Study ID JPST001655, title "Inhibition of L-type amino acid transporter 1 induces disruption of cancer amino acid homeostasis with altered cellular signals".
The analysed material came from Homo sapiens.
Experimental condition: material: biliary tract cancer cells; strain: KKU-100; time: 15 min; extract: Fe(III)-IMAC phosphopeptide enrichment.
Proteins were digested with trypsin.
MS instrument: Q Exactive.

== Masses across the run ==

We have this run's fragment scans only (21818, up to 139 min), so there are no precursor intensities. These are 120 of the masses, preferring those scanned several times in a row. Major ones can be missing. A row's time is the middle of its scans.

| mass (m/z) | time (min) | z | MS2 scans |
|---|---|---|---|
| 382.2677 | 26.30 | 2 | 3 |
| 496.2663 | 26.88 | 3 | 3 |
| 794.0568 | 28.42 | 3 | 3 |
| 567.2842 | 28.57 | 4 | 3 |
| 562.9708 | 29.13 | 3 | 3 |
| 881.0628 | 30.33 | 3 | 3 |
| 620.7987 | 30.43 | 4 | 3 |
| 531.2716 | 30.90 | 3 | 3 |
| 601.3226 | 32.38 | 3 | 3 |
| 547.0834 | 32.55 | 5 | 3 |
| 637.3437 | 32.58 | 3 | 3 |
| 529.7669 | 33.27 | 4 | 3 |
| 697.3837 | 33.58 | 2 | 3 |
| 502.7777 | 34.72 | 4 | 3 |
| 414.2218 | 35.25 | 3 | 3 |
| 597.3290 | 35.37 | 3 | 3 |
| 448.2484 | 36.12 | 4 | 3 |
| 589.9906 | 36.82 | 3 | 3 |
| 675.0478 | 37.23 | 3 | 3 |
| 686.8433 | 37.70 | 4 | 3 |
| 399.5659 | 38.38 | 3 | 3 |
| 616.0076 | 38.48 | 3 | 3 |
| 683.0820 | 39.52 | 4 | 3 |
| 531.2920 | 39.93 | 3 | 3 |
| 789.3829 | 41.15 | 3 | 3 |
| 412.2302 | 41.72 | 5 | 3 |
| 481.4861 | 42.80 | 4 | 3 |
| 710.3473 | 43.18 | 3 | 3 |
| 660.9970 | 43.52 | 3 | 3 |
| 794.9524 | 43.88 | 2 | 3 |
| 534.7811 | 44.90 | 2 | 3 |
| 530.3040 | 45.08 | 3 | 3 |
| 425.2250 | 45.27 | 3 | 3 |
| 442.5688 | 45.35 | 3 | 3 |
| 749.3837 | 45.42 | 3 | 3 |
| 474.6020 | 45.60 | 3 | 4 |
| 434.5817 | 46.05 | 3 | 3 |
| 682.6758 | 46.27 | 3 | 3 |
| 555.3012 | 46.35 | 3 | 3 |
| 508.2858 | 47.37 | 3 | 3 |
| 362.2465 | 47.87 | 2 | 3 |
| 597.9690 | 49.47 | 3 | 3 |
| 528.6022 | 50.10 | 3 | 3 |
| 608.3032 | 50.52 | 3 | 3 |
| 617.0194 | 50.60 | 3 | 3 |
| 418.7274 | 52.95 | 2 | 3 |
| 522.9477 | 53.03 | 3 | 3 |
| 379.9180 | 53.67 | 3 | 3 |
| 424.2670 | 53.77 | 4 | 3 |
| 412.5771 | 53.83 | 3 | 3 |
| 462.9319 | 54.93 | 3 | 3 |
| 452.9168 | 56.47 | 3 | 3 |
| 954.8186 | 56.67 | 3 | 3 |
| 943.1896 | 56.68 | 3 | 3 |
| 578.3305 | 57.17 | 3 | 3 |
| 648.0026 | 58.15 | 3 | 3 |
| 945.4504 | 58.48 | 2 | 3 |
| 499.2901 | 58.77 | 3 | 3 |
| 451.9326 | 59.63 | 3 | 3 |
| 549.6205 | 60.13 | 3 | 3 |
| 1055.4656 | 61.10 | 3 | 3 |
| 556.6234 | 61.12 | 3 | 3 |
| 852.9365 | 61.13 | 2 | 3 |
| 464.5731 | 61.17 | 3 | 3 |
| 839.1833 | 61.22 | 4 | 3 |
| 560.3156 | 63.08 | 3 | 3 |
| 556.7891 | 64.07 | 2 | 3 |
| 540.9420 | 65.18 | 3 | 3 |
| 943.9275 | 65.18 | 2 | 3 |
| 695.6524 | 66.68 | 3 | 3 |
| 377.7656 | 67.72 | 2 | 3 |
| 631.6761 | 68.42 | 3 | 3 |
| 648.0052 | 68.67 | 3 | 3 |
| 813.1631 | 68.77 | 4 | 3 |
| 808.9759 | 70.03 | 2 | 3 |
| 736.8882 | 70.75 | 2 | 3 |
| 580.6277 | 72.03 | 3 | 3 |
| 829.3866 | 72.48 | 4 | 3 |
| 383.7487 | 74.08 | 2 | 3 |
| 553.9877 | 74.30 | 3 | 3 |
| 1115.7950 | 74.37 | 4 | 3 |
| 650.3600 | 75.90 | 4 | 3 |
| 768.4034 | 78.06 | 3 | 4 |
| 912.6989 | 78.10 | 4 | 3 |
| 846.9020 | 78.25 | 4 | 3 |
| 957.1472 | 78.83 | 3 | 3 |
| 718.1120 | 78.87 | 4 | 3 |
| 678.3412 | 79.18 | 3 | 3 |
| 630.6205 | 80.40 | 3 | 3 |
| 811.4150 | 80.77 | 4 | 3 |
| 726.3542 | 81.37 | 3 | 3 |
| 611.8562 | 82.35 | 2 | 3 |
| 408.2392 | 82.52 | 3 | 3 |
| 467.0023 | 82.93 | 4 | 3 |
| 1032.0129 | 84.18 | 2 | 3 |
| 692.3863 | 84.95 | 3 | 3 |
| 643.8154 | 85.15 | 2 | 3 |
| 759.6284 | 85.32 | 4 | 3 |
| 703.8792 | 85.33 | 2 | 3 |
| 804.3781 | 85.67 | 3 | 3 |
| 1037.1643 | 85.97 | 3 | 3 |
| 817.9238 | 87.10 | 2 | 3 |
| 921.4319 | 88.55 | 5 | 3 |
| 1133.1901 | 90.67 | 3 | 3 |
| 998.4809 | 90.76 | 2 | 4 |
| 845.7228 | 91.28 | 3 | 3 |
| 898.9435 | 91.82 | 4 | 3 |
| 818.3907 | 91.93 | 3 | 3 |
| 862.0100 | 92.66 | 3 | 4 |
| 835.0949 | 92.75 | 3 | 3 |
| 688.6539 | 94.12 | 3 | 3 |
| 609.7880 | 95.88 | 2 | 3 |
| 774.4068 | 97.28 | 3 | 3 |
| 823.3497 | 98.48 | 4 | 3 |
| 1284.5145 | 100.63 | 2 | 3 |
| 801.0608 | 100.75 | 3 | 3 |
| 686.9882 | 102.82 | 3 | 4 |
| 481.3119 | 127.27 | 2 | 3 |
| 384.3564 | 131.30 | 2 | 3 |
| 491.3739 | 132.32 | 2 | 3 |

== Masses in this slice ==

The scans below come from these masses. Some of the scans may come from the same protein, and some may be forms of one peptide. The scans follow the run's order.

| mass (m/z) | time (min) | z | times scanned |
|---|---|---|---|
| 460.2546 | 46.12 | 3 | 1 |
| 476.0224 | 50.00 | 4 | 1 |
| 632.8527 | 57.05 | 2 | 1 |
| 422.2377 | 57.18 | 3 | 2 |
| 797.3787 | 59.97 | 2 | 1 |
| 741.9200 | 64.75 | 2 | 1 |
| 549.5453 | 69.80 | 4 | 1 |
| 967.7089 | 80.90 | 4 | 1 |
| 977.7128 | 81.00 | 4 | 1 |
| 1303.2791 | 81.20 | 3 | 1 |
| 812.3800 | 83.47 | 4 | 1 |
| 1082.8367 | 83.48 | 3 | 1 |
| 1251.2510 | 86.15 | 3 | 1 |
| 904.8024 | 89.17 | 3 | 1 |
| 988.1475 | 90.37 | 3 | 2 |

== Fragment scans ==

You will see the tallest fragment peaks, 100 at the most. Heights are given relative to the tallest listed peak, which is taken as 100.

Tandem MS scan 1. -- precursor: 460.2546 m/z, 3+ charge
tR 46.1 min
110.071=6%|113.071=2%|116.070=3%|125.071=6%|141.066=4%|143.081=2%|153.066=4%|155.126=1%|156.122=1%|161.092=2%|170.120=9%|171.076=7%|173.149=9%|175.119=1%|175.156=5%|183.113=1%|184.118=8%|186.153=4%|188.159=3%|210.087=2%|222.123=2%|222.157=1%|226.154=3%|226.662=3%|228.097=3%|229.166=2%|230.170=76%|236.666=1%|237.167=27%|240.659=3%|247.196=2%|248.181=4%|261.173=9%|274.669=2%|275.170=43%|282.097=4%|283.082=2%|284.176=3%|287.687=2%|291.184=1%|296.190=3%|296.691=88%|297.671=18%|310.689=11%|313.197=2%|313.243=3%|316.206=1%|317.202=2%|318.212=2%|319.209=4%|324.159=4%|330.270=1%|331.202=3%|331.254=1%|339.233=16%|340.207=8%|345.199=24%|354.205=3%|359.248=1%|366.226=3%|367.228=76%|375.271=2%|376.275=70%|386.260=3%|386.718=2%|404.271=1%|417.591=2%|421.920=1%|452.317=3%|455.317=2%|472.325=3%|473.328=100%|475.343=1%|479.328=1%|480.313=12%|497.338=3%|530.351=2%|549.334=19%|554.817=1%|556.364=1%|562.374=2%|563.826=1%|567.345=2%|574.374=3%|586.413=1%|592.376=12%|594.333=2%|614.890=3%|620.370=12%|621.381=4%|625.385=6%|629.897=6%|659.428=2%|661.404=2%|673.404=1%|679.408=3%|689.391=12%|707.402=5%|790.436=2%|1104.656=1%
Peak identities: 376.275 = y1; 473.328 = y2; 237.167 = y2++; 574.374 = y3; 661.404 = y4; 367.228 = b1; 184.118 = b1++; 480.313 = b2; 240.659 = b2++; 324.159 = b3++; 359.248 = y1-NH3; 455.317 = y2-H2O; 556.364 = y3-H2O; 549.334 = b3-H3PO4; 275.170 = b3-H3PO4++; 620.370 = b4-H3PO4; 310.689 = b4-H3PO4++; 707.402 = b5-H3PO4; 354.205 = b5-H3PO4++; 339.233 = a1; 452.317 = a2; 110.071 = imm(H); 230.170 = whole tag
Candidate: (+229.16)-HLS(+79.97)ASTPK(+229.16) (very high)
Protein: Protein capicua homolog (CIC, Q96RK0)

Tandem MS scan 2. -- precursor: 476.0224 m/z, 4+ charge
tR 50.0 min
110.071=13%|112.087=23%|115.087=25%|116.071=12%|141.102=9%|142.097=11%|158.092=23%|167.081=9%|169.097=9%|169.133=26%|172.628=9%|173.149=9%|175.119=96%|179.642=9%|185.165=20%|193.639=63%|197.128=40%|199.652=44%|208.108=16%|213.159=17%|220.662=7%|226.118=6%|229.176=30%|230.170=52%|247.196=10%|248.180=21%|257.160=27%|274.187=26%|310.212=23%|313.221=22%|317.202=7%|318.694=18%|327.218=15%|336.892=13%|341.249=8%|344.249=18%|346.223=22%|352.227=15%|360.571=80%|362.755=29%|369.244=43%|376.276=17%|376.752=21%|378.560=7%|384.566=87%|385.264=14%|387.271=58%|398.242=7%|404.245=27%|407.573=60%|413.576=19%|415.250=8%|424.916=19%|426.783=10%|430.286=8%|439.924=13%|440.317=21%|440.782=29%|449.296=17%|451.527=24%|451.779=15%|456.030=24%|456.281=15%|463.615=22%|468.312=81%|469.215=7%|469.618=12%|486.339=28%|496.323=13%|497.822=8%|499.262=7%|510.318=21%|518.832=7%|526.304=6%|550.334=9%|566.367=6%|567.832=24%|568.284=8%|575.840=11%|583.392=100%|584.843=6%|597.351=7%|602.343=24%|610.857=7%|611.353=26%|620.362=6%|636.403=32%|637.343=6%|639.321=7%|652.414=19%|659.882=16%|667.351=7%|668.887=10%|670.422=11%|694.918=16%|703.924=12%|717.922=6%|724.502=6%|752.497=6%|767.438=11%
Peak identities: 175.119 = y1; 274.187 = y2; 387.271 = y3; 486.339 = y4; 583.392 = y5; 193.639 = b1++; 327.218 = b4++; 752.497 = b5; 376.752 = b5++; 440.782 = b6++; 518.832 = b7++; 346.223 = b7+++; 384.566 = b8+++; 158.092 = y1-NH3; 257.160 = y2-NH3; 566.367 = y5-NH3; 652.414 = y6-H3PO4; 767.438 = y7-H3PO4; 526.304 = y9-H3PO4++; 575.840 = y10-H3PO4++; 611.353 = y11-H3PO4++; 659.882 = y12-H3PO4++; 468.312 = b2-NH3; 636.403 = b4-NH3; 510.318 = b7-NH3++; 567.832 = b8-NH3++; 610.857 = b9-H3PO4++; 724.502 = a5; 451.527 = precursor-H3PO4++++; 141.102 = internal PA-CO; 169.097 = internal PA; 169.133 = internal VP-CO; 185.165 = internal VI-CO; 197.128 = internal VP; 213.159 = internal VI; 310.212 = internal PVI; 499.262 = internal VQRD; 667.351 = internal PAVQRD; 112.087 = imm(R-NH3); 230.170 = whole tag; 451.779 = precursor-H3PO4++++ M+1
Candidate: (+229.16)-RVPAVQRDS(+79.97)PVIVR (very high)
Protein: Protein capicua homolog (CIC, Q96RK0)

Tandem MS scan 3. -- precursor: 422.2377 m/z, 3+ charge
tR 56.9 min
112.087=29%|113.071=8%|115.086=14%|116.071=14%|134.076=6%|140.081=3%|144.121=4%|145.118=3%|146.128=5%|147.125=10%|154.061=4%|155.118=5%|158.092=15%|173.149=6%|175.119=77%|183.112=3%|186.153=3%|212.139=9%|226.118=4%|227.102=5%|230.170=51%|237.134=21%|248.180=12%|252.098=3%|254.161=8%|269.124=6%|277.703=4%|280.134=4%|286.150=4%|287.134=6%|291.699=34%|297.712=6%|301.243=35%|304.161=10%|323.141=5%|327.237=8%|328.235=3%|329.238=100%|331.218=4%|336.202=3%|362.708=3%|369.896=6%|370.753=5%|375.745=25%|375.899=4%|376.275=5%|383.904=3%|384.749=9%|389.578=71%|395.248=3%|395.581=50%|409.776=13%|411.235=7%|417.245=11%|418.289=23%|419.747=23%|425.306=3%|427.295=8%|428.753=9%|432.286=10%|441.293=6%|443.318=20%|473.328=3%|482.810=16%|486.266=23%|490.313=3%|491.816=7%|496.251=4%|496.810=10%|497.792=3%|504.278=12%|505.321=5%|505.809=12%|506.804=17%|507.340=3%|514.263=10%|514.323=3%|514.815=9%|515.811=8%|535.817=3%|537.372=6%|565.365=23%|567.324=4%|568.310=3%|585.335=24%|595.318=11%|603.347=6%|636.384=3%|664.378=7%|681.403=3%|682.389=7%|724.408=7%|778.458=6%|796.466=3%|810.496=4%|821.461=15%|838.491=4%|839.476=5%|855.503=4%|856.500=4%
Peak identities: 175.119 = y1; 304.161 = y2; 417.245 = y3; 329.238 = b1; 291.699 = b3++; 158.092 = y1-NH3; 286.150 = y2-H2O; 287.134 = y2-NH3; 486.266 = y4-H3PO4; 585.335 = y5-H3PO4; 838.491 = y7-H3PO4; 419.747 = y7-H3PO4++; 565.365 = b3-NH3; 375.745 = b5-H3PO4++; 432.286 = b6-H3PO4++; 496.810 = b7-H3PO4++; 301.243 = a1; 389.578 = precursor-H3PO4+++; 254.161 = internal PR; 112.087 = imm(R-NH3); 230.170 = whole tag
Candidate: (+229.16)-VPRVS(+79.97)LER (very high)
Protein: Transcription intermediary factor 1-beta (TRIM28, Q13263) (or a close relative)

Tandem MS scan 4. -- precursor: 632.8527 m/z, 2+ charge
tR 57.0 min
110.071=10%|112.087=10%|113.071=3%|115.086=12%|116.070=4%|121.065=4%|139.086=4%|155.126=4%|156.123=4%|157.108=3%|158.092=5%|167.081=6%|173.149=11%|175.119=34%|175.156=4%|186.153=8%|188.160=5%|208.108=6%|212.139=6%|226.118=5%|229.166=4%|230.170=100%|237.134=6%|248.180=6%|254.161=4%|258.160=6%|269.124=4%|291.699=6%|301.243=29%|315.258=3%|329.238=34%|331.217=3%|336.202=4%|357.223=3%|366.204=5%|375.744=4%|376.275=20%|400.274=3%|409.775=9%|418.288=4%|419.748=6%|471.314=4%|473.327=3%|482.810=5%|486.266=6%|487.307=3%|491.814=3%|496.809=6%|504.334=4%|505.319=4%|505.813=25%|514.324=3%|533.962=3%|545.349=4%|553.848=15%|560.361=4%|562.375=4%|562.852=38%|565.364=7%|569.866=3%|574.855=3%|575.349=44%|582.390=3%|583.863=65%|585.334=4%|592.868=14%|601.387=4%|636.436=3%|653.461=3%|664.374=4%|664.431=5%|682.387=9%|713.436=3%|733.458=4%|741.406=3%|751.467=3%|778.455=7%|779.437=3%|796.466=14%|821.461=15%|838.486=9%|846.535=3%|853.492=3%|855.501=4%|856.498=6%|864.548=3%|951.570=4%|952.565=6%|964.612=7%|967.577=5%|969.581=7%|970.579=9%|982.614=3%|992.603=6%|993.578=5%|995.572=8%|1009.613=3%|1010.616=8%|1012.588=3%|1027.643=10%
Peak identities: 175.119 = y1; 329.238 = b1; 582.390 = b3; 157.108 = y1-H2O; 158.092 = y1-NH3; 486.266 = y4-H3PO4; 585.334 = y5-H3PO4; 838.486 = y7-H3PO4; 419.748 = y7-H3PO4++; 565.364 = b3-NH3; 664.431 = b4-NH3; 375.744 = b5-H3PO4++; 992.603 = b7-H3PO4; 496.809 = b7-H3PO4++; 301.243 = a1; 583.863 = precursor-H3PO4++; 112.087 = imm(R-NH3); 230.170 = whole tag
Candidate: (+229.16)-VPRVS(+79.97)LER (very high)
Protein: Transcription intermediary factor 1-beta (TRIM28, Q13263) (or a close relative)

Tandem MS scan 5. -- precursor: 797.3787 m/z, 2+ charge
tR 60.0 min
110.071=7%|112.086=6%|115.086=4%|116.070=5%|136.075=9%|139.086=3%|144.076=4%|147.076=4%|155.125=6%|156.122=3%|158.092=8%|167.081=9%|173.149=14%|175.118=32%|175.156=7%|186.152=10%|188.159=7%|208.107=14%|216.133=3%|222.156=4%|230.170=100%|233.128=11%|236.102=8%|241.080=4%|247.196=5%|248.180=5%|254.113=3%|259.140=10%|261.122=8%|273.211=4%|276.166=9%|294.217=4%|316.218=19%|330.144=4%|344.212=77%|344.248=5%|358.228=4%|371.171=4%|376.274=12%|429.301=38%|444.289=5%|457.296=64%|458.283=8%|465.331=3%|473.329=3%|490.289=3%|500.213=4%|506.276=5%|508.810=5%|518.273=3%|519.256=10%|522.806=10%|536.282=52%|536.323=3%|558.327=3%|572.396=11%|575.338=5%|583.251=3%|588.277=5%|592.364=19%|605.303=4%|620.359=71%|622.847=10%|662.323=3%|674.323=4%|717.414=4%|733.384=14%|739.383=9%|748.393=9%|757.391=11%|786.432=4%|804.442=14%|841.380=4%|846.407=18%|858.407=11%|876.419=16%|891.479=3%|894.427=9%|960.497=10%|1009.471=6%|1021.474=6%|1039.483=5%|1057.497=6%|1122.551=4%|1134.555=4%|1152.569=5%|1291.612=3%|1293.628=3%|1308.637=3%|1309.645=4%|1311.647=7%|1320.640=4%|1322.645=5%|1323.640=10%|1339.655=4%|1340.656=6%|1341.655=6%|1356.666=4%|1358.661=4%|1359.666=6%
Peak identities: 175.118 = y1; 276.166 = y2; 536.282 = y4; 344.212 = b1; 457.296 = b2; 620.359 = b3; 717.414 = b4; 804.442 = b5; 891.479 = b6; 158.092 = y1-NH3; 259.140 = y2-NH3; 518.273 = y4-H2O; 519.256 = y4-NH3; 605.303 = y5-H3PO4; 876.419 = y8-H3PO4; 1039.483 = y9-H3PO4; 1152.569 = y10-H3PO4; 786.432 = b5-H2O; 960.497 = b7-H3PO4; 316.218 = a1; 429.301 = a2; 592.364 = a3; 748.393 = precursor-H3PO4++; 233.128 = internal YP-CO; 261.122 = internal YP; 112.086 = imm(R-NH3); 136.075 = imm(Y); 230.170 = whole tag
Candidate: (+229.16)-NLYPSSS(+79.97)PYTR (very high)
Protein: Protein SGT1 homolog (SUGT1, Q9Y2Z0)

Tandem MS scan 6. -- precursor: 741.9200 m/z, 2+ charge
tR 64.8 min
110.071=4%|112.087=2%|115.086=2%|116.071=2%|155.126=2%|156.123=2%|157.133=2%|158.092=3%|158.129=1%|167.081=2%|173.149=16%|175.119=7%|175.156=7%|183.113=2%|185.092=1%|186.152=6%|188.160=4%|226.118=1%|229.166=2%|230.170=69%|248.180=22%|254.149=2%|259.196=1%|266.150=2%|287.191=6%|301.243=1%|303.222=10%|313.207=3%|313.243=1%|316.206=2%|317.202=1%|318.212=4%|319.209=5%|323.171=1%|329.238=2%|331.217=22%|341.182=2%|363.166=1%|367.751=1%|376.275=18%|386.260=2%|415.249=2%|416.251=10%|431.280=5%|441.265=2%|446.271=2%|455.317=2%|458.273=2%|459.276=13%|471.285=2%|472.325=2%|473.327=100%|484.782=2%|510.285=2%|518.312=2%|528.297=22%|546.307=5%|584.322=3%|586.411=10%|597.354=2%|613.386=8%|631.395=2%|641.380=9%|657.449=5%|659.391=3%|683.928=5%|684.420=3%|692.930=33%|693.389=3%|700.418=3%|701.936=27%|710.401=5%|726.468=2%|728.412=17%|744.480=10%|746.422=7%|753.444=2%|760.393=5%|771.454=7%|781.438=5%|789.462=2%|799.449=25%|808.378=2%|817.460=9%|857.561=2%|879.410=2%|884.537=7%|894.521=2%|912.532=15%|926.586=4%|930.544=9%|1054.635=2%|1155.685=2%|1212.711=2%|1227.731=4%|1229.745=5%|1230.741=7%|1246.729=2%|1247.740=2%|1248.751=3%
Peak identities: 376.275 = y1; 473.327 = y2; 586.411 = y3; 657.449 = y4; 744.480 = y5; 857.561 = y6; 331.217 = b1; 459.276 = b2; 455.317 = y2-H2O; 726.468 = y5-H2O; 926.586 = y7-H3PO4; 1054.635 = y8-H3PO4; 441.265 = b2-H2O; 528.297 = b3-H3PO4; 641.380 = b4-H3PO4; 728.412 = b5-H3PO4; 808.378 = b5-H2O; 799.449 = b6-H3PO4; 879.410 = b6-H2O; 912.532 = b7-H3PO4; 303.222 = a1; 431.280 = a2; 692.930 = precursor-H3PO4++; 230.170 = whole tag
Candidate: (+229.16)-TQS(+79.97)LSALPK(+229.16) (high); else (+229.16)-TQSLS(+79.97)ALPK(+229.16) (very low)
Positional isomers that this scan does not fully resolve.
Protein: Protein capicua homolog (CIC, Q96RK0)

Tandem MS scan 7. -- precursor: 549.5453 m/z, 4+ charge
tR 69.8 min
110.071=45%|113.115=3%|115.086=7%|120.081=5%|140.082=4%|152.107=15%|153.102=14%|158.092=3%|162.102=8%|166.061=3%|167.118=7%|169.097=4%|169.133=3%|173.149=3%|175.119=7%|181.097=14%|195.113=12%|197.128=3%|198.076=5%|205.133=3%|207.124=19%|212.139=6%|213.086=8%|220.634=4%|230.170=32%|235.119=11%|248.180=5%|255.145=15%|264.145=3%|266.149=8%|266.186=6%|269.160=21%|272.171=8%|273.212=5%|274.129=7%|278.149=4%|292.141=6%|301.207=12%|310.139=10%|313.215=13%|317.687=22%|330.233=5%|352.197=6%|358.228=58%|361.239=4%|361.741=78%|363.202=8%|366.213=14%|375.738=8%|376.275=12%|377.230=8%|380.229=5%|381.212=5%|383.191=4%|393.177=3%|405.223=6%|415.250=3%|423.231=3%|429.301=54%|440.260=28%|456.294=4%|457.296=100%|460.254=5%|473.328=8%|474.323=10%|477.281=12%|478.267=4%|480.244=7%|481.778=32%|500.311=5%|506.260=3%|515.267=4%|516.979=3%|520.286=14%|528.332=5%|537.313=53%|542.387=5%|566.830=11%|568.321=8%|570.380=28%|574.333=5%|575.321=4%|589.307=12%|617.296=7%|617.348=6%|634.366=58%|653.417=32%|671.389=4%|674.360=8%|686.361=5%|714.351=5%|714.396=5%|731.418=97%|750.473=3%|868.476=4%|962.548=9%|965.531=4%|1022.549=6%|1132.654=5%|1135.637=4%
Peak identities: 175.119 = y1; 272.171 = y2; 440.260 = y4; 220.634 = y4++; 537.313 = y5; 269.160 = y5++; 634.366 = y6; 317.687 = y6++; 731.418 = y7; 366.213 = y7++; 868.476 = y8; 965.531 = y9; 1022.549 = y10; 1135.637 = y11; 568.321 = y11++; 674.360 = y13++; 301.207 = b1; 358.228 = b2; 457.296 = b3; 570.380 = b4; 158.092 = y1-NH3; 255.145 = y2-NH3; 423.231 = y4-NH3; 520.286 = y5-NH3; 714.396 = y7-NH3; 653.417 = b5-H3PO4; 750.473 = b6-H3PO4; 962.548 = b8-H3PO4; 1132.654 = b10-H3PO4; 273.212 = a1; 330.233 = a2; 429.301 = a3; 542.387 = a4; 167.118 = internal PP-CO; 169.097 = internal PA; 195.113 = internal PP; 207.124 = internal PH-CO; 213.086 = internal PD; 235.119 = internal PH; 266.149 = internal PPA; 292.141 = internal GPH; 310.139 = internal PPD; 363.202 = internal PPPA; 383.191 = internal PDLG; 405.223 = internal LGPH; 460.254 = internal PPPPA; 480.244 = internal PPDLG; 110.071 = imm(H); 230.170 = whole tag
Candidate: (+229.16)-AGVLT(+79.97)PPDLGPHPPPPAPR (very high)
Protein: Protein capicua homolog (CIC, Q96RK0)

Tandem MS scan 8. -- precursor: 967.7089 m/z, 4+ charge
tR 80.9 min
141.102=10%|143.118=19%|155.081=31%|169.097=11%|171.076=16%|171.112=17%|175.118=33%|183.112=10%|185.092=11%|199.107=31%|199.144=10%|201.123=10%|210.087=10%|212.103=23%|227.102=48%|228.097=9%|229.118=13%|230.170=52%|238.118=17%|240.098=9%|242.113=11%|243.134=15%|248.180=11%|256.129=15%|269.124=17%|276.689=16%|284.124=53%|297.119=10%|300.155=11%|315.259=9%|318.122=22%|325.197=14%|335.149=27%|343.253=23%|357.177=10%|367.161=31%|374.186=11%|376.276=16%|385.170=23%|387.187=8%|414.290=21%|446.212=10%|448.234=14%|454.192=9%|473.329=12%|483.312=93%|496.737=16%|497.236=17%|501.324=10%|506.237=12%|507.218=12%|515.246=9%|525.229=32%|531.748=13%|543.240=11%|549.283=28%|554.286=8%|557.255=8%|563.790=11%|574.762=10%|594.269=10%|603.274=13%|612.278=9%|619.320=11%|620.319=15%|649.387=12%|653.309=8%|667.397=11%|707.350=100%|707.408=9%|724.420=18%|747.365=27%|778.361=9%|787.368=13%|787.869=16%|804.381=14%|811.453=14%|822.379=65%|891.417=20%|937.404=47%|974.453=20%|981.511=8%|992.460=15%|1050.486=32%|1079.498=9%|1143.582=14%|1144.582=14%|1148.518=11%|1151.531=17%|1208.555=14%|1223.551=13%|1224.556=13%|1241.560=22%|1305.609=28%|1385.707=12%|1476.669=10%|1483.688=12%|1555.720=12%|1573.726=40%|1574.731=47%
Peak identities: 175.118 = y1; 335.149 = y2; 448.234 = y3; 549.283 = y4; 620.319 = y5; 707.350 = y6; 822.379 = y7; 937.404 = y8; 1050.486 = y9; 1151.531 = y10; 1208.555 = y11; 1305.609 = y12; 653.309 = y12++; 1476.669 = y15; 1573.726 = y16; 787.368 = y16++; 343.253 = b1; 414.290 = b2; 1241.560 = b11; 1483.688 = b13; 318.122 = y2-NH3; 1555.720 = y16-H2O; 778.361 = y16-H2O++; 483.312 = b3-H3PO4; 667.397 = b5-H3PO4; 747.365 = b5-H2O; 724.420 = b6-H3PO4; 804.381 = b6-H2O; 811.453 = b7-H3PO4; 891.417 = b7-H2O; 992.460 = b8-H2O; 1079.498 = b9-H2O; 1143.582 = b11-H3PO4; 1223.551 = b11-H2O; 1385.707 = b13-H3PO4; 315.259 = a1; 141.102 = internal AP-CO; 143.118 = internal GL-CO; 155.081 = internal PG; 169.097 = internal AP; 171.112 = internal GL; 185.092 = internal PS; 199.107 = internal PE-CO; 199.144 = internal VV; 201.123 = internal EV-CO; 212.103 = internal PGG; 227.102 = internal PE; 229.118 = internal EV; 238.118 = internal SAP-H2O; 242.113 = internal PSG; 243.134 = internal LE; 256.129 = internal SAP; 269.124 = internal PGGG; 284.124 = internal PEG; 300.155 = internal GLE; 357.177 = internal TSAP; 385.170 = internal PEGT; 387.187 = internal SGLE; 543.240 = internal PEGTSA; 230.170 = whole tag; 787.869 = y16++ M+1; 1144.582 = b11-H3PO4 M+1; 1224.556 = b11-H2O M+1; 1574.731 = y16 M+1
Candidate: (+229.16)-LAS(+79.97)PSGSTSSGLEVVAPEGTSAPGGGPGTLDDSATIC(+57.02)R (high)
Protein: Transcription intermediary factor 1-beta (TRIM28, Q13263)

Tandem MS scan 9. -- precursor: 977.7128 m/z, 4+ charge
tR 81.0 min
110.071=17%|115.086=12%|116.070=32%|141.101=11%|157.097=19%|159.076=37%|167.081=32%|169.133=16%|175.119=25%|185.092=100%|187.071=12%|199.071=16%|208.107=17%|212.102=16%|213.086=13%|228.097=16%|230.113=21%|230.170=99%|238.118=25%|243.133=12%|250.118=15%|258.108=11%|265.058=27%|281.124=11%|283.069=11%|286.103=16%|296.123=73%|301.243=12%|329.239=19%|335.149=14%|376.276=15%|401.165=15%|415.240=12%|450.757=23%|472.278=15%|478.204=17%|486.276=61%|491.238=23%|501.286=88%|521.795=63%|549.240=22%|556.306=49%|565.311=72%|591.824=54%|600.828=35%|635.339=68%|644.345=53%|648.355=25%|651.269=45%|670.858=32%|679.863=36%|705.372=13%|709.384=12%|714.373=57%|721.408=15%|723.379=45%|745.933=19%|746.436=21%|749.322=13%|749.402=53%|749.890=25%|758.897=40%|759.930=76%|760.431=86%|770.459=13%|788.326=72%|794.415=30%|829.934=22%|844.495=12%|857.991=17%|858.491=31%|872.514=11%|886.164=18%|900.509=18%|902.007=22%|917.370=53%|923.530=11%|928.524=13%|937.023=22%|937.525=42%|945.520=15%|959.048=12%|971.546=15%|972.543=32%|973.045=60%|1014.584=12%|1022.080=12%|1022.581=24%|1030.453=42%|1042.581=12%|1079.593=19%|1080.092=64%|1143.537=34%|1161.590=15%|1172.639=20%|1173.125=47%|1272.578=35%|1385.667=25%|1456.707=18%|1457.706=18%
Peak identities: 175.119 = y1; 335.149 = y2; 491.238 = y4; 651.269 = y5; 788.326 = y6; 917.370 = y7; 1030.453 = y8; 1143.537 = y9; 1272.578 = y10; 1385.667 = y11; 1456.707 = y12; 415.240 = b6++; 900.509 = b7; 450.757 = b7++; 971.546 = b8; 486.276 = b8++; 1042.581 = b9; 521.795 = b9++; 565.311 = b10++; 600.828 = b11++; 644.345 = b12++; 679.863 = b13++; 723.379 = b14++; 758.897 = b15++; 794.415 = b16++; 829.934 = b17++; 556.306 = b10-H2O++; 591.824 = b11-H2O++; 635.339 = b12-H2O++; 670.858 = b13-H2O++; 714.373 = b14-H2O++; 749.890 = b15-H2O++; 872.514 = a7; 1014.584 = a9; 157.097 = internal GV; 159.076 = internal SA; 167.081 = internal PS-H2O; 185.092 = internal PS; 212.102 = internal SAA-H2O; 230.113 = internal SAA; 243.133 = internal LE; 258.108 = internal GAE; 265.058 = internal S(+79.97)P; 110.071 = imm(H); 230.170 = whole tag; 1457.706 = y12 M+1
Candidate: (+229.16)-RSTAPSAAASASASAAASS(+79.97)PAGGGAEALELLEHC(+57.02)GVC(+57.02)R (moderate); else (+229.16)-RSTAPSAAASASASAAAS(+79.97)SPAGGGAEALELLEHC(+57.02)GVC(+57.02)R (very low)
Positional isomers that this scan does not fully resolve.
Protein: Transcription intermediary factor 1-beta (TRIM28, Q13263)

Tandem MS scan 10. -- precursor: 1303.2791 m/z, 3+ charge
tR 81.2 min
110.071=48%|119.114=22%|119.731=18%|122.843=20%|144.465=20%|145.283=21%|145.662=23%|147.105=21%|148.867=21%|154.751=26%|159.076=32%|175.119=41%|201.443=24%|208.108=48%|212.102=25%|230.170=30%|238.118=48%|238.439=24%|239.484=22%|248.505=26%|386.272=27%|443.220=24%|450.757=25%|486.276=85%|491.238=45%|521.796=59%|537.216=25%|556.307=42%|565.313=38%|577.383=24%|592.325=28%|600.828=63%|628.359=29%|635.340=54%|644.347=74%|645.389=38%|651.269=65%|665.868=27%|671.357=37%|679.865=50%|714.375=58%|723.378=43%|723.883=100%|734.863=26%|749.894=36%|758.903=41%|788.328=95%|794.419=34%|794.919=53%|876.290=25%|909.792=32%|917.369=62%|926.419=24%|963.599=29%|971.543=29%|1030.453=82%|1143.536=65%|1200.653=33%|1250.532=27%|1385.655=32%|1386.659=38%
Peak identities: 175.119 = y1; 491.238 = y4; 651.269 = y5; 788.328 = y6; 917.369 = y7; 1030.453 = y8; 1143.536 = y9; 1385.655 = y11; 386.272 = b1; 645.389 = b4; 450.757 = b7++; 971.543 = b8; 486.276 = b8++; 521.796 = b9++; 565.313 = b10++; 1200.653 = b11; 600.828 = b11++; 644.347 = b12++; 679.865 = b13++; 723.378 = b14++; 758.903 = b15++; 794.419 = b16++; 628.359 = b4-NH3; 556.307 = b10-H2O++; 635.340 = b12-H2O++; 671.357 = b13-NH3++; 714.375 = b14-H2O++; 749.894 = b15-H2O++; 159.076 = internal SA; 110.071 = imm(H); 230.170 = whole tag; 794.919 = b16++ M+1; 1386.659 = y11 M+1
Candidate: (+229.16)-RSTAPSAAASASASAAASS(+79.97)PAGGGAEALELLEHC(+57.02)GVC(+57.02)R (moderate); else (+229.16)-RSTAPSAAASASASAAAS(+79.97)SPAGGGAEALELLEHC(+57.02)GVC(+57.02)R (very low)
Positional isomers that this scan does not fully resolve.
Protein: Transcription intermediary factor 1-beta (TRIM28, Q13263)

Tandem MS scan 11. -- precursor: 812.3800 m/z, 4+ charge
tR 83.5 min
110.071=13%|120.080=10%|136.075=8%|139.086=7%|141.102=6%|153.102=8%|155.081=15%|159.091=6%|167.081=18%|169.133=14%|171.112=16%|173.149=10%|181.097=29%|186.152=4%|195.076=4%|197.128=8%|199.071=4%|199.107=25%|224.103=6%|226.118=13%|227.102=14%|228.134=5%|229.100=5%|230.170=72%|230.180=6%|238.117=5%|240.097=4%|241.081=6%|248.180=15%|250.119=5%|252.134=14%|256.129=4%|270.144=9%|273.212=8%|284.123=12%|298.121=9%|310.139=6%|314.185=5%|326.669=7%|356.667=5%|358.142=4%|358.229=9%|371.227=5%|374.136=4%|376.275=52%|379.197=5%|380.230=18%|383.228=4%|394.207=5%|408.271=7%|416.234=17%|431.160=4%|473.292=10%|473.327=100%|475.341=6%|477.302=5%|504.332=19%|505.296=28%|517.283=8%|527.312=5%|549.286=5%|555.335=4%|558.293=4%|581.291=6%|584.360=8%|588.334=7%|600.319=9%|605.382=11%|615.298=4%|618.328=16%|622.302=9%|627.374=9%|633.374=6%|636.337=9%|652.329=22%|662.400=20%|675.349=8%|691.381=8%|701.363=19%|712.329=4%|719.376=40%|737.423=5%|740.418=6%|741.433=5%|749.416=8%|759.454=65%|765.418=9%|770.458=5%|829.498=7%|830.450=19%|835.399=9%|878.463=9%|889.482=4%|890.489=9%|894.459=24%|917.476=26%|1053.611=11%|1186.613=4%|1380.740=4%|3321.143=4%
Peak identities: 376.275 = y1; 504.332 = y2; 605.382 = y3; 662.400 = y4; 759.454 = y5; 380.230 = y5++; 890.489 = y6; 358.229 = b2; 505.296 = b3; 652.329 = b4; 765.418 = b5; 894.459 = b6; 741.433 = y5-H2O; 371.227 = y5-H2O++; 1380.740 = y12-H3PO4; 588.334 = b4-CH4SO; 477.302 = a3; 737.423 = a5; 226.118 = internal PAG; 228.134 = internal AGV; 238.117 = internal PGT-H2O; 256.129 = internal PGT; 284.123 = internal PEG; 358.142 = internal PME; 431.160 = internal PEGM(+15.99); 120.080 = imm(F); 230.170 = whole tag
Candidate: (+229.16)-GAFM(+15.99)LEPEGM(+15.99)SPMEPAGVS(+79.97)PMPGTQK(+229.16) (low); else (+229.16)-GAFM(+15.99)LEPEGM(+15.99)S(+79.97)PMEPAGVSPMPGTQK(+229.16) (very low); else (+229.16)-GAFM(+15.99)LEPEGMS(+79.97)PM(+15.99)EPAGVSPMPGTQK(+229.16) (very low)
Positional isomers that this scan does not fully resolve.
Protein: Condensin-2 complex subunit H2 (NCAPH2, Q6IBW4)

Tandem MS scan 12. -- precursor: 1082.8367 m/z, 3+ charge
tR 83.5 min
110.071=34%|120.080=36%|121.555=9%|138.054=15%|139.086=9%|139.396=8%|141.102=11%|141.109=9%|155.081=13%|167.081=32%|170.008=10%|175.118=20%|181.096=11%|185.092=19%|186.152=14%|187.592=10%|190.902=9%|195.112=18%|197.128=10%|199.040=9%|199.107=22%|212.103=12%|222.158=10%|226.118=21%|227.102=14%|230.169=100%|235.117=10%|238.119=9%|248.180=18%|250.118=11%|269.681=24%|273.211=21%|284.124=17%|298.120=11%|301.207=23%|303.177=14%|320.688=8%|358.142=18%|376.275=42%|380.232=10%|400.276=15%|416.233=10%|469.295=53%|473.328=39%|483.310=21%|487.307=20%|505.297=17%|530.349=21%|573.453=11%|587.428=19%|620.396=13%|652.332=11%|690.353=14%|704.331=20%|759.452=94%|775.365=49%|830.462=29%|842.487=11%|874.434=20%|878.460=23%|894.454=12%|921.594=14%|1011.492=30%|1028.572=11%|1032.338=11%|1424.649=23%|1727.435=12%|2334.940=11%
Peak identities: 376.275 = y1; 759.452 = y5; 380.232 = y5++; 878.460 = y15++; 505.297 = b3; 652.332 = b4; 894.454 = b6; 487.307 = y2-NH3; 830.462 = b6-CH4SO; 120.080 = imm(F); 230.169 = whole tag
Candidate: (+229.16)-GAFM(+15.99)LEPEGM(+15.99)S(+79.97)PMEPAGVSPMPGTQK(+229.16) (very low); else (+229.16)-GAFM(+15.99)LEPEGM(+15.99)SPMEPAGVS(+79.97)PMPGTQK(+229.16) (very low); else (+229.16)-GAFM(+15.99)LEPEGMS(+79.97)PMEPAGVSPM(+15.99)PGTQK(+229.16) (very low); else (+229.16)-GAFM(+15.99)LEPEGMS(+79.97)PM(+15.99)EPAGVSPMPGTQK(+229.16) (very low)
Positional isomers that this scan does not fully resolve.
Protein: Condensin-2 complex subunit H2 (NCAPH2, Q6IBW4), if the peptide is right

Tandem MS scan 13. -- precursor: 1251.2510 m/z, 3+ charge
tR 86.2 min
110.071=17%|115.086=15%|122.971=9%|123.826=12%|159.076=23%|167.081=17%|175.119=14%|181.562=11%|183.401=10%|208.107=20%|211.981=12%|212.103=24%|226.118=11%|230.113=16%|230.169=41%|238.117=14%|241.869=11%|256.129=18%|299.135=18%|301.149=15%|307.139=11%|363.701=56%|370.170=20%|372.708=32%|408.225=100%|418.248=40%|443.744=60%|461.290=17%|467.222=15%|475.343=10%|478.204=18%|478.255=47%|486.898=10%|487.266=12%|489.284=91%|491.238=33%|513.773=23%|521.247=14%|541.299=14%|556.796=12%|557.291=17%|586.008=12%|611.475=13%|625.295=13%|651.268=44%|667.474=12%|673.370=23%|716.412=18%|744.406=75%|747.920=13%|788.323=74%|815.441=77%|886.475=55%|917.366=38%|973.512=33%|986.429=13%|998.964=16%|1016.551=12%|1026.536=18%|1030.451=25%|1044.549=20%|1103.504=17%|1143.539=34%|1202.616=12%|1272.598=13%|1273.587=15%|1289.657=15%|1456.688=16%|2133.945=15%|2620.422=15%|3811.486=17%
Peak identities: 175.119 = y1; 491.238 = y4; 651.268 = y5; 788.323 = y6; 917.366 = y7; 1030.451 = y8; 1143.539 = y9; 1456.688 = y12; 418.248 = b2; 489.284 = b3; 673.370 = b5; 744.406 = b6; 815.441 = b7; 886.475 = b8; 973.512 = b9; 1044.549 = b10; 1202.616 = b12; 1289.657 = b13; 1026.536 = b10-H2O; 461.290 = a3; 716.412 = a6; 1016.551 = a10; 159.076 = internal SA; 212.103 = internal SAA-H2O; 226.118 = internal PAG; 230.113 = internal SAA; 238.117 = internal APS-H2O; 256.129 = internal APS; 301.149 = internal SAAA; 110.071 = imm(H); 230.169 = whole tag
Candidate: (+229.16)-STAPSAAASASASAAASS(+79.97)PAGGGAEALELLEHC(+57.02)GVC(+57.02)R (moderate); else (+229.16)-STAPSAAASASASAAAS(+79.97)SPAGGGAEALELLEHC(+57.02)GVC(+57.02)R (very low)
Positional isomers that this scan does not fully resolve.
Protein: Transcription intermediary factor 1-beta (TRIM28, Q13263)

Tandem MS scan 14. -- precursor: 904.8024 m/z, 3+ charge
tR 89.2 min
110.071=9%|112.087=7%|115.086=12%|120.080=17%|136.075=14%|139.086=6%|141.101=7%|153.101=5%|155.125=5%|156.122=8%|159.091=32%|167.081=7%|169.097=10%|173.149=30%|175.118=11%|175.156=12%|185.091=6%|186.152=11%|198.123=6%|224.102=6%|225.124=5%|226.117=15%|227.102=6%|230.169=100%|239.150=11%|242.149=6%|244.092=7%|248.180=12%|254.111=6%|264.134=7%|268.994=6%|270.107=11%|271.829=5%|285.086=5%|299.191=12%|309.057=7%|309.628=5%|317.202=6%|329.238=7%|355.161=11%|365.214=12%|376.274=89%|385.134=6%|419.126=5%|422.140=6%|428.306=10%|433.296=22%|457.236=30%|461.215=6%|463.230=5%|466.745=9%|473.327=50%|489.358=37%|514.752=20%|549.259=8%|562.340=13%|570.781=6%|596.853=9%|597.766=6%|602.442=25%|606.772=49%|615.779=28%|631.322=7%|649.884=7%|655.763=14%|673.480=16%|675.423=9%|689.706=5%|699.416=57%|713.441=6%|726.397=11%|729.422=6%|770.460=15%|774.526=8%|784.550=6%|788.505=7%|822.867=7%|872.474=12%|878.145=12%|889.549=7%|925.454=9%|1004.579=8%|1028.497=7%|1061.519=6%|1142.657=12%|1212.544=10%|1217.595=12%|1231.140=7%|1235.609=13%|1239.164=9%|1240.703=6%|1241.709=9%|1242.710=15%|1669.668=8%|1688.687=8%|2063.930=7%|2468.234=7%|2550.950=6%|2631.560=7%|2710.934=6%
Peak identities: 376.274 = y1; 433.296 = y2; 562.340 = y3; 675.423 = y4; 788.505 = y5; 1142.657 = y8; 649.884 = y9++; 699.416 = y10++; 317.202 = b1; 631.322 = b4; 726.397 = b5-H2O; 1217.595 = b9-H3PO4; 355.161 = internal PEQ; 112.087 = imm(R-NH3); 120.080 = imm(F); 230.169 = whole tag
Candidate: (+229.16)-SGEQIFT(+79.97)QDVRPEQLLEGK(+229.16) (very high)
Protein: Caskin-2 (CASKIN2, Q8WXE0)

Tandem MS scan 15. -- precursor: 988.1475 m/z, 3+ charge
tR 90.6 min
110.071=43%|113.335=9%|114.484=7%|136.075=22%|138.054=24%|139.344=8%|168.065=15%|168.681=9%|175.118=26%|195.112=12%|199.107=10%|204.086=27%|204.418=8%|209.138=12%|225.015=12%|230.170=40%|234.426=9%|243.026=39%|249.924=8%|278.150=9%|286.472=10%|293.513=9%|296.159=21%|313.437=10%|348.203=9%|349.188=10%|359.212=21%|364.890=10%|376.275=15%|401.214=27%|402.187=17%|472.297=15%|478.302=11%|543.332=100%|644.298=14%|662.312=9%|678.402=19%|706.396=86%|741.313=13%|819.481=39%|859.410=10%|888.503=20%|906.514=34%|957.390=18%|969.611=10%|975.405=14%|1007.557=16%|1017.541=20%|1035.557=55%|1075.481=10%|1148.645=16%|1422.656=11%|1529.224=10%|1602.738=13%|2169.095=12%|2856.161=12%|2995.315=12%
Peak identities: 175.118 = y1; 401.214 = y3; 662.312 = y6; 359.212 = b1; 472.297 = b2; 543.332 = b3; 706.396 = b4; 819.481 = b5; 906.514 = b6; 1035.557 = b7; 1148.645 = b8; 644.298 = y6-H2O; 975.405 = y9-H3PO4; 888.503 = b6-H2O; 1017.541 = b7-H2O; 678.402 = a4; 1007.557 = a7; 195.112 = internal PP; 199.107 = internal PT; 278.150 = internal PPT-H2O; 296.159 = internal PPT; 348.203 = internal PLH; 110.071 = imm(H); 136.075 = imm(Y); 230.170 = whole tag
Candidate: (+229.16)-ELAYLSELPPTPLHVS(+79.97)EDSSSPER (low); else (+229.16)-ELAYLSELPPTPLHVSEDSSS(+79.97)PER (very low); else (+229.16)-ELAYLSELPPTPLHVSEDS(+79.97)SSPER (very low); else (+229.16)-ELAYLSELPPTPLHVSEDSS(+79.97)SPER (very low)
Positional isomers that this scan does not fully resolve.
Protein: NAD-dependent protein deacetylase sirtuin-1 (SIRT1, Q96EB6)

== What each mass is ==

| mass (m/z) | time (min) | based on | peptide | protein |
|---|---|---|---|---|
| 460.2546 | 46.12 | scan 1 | (+229.16)-HLS(+79.97)ASTPK(+229.16) | CIC |
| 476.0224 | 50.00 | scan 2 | (+229.16)-RVPAVQRDS(+79.97)PVIVR | CIC |
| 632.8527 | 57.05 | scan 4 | (+229.16)-VPRVS(+79.97)LER | TRIM28 (or a close relative) |
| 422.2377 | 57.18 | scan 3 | (+229.16)-VPRVS(+79.97)LER | TRIM28 (or a close relative) |
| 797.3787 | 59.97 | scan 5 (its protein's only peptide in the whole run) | (+229.16)-NLYPSSS(+79.97)PYTR | SUGT1 (rests on one peptide) |
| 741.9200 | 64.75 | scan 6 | (+229.16)-TQS(+79.97)LSALPK(+229.16) (site uncertain) | CIC |
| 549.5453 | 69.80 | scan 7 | (+229.16)-AGVLT(+79.97)PPDLGPHPPPPAPR | CIC |
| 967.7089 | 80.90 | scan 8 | (+229.16)-LAS(+79.97)PSGSTSSGLEVVAPEGTSAPGGGPGTLDDSATIC(+57.02)R | TRIM28 |
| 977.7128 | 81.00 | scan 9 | (+229.16)-RSTAPSAAASASASAAASS(+79.97)PAGGGAEALELLEHC(+57.02)GVC(+57.02)R (site uncertain) | TRIM28 |
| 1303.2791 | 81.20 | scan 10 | (+229.16)-RSTAPSAAASASASAAASS(+79.97)PAGGGAEALELLEHC(+57.02)GVC(+57.02)R (site uncertain) | TRIM28 |
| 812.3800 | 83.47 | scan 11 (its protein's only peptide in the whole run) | (+229.16)-GAFM(+15.99)LEPEGM(+15.99)SPMEPAGVS(+79.97)PMPGTQK(+229.16) (site uncertain) | NCAPH2 (rests on one peptide) |
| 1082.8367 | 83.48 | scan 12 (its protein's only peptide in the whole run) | (+229.16)-GAFM(+15.99)LEPEGM(+15.99)S(+79.97)PMEPAGVSPMPGTQK(+229.16) (only a guess) | NCAPH2, if the peptide is right (rests on one peptide) |
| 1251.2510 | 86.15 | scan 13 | (+229.16)-STAPSAAASASASAAASS(+79.97)PAGGGAEALELLEHC(+57.02)GVC(+57.02)R (site uncertain) | TRIM28 |
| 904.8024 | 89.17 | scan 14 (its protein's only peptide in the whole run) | (+229.16)-SGEQIFT(+79.97)QDVRPEQLLEGK(+229.16) | CASKIN2 (rests on one peptide) |
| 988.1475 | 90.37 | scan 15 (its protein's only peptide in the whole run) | (+229.16)-ELAYLSELPPTPLHVS(+79.97)EDSSSPER (site uncertain) | SIRT1 (rests on one peptide) |

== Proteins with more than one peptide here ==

- Scans 1, 2, 6 and 7: 4 peptides of Protein capicua homolog (CIC, Q96RK0). These scans cover residues 662-688, 801-814 and 1080-1088 of its 2517 residues.
- Scans 3, 4, 8, 9, 10 and 13: 4 peptides of Transcription intermediary factor 1-beta (TRIM28, Q13263). These scans cover residues 32-69, 485-492 and 592-629 of its 835 residues. 1 of the peptides could also come from a close relative.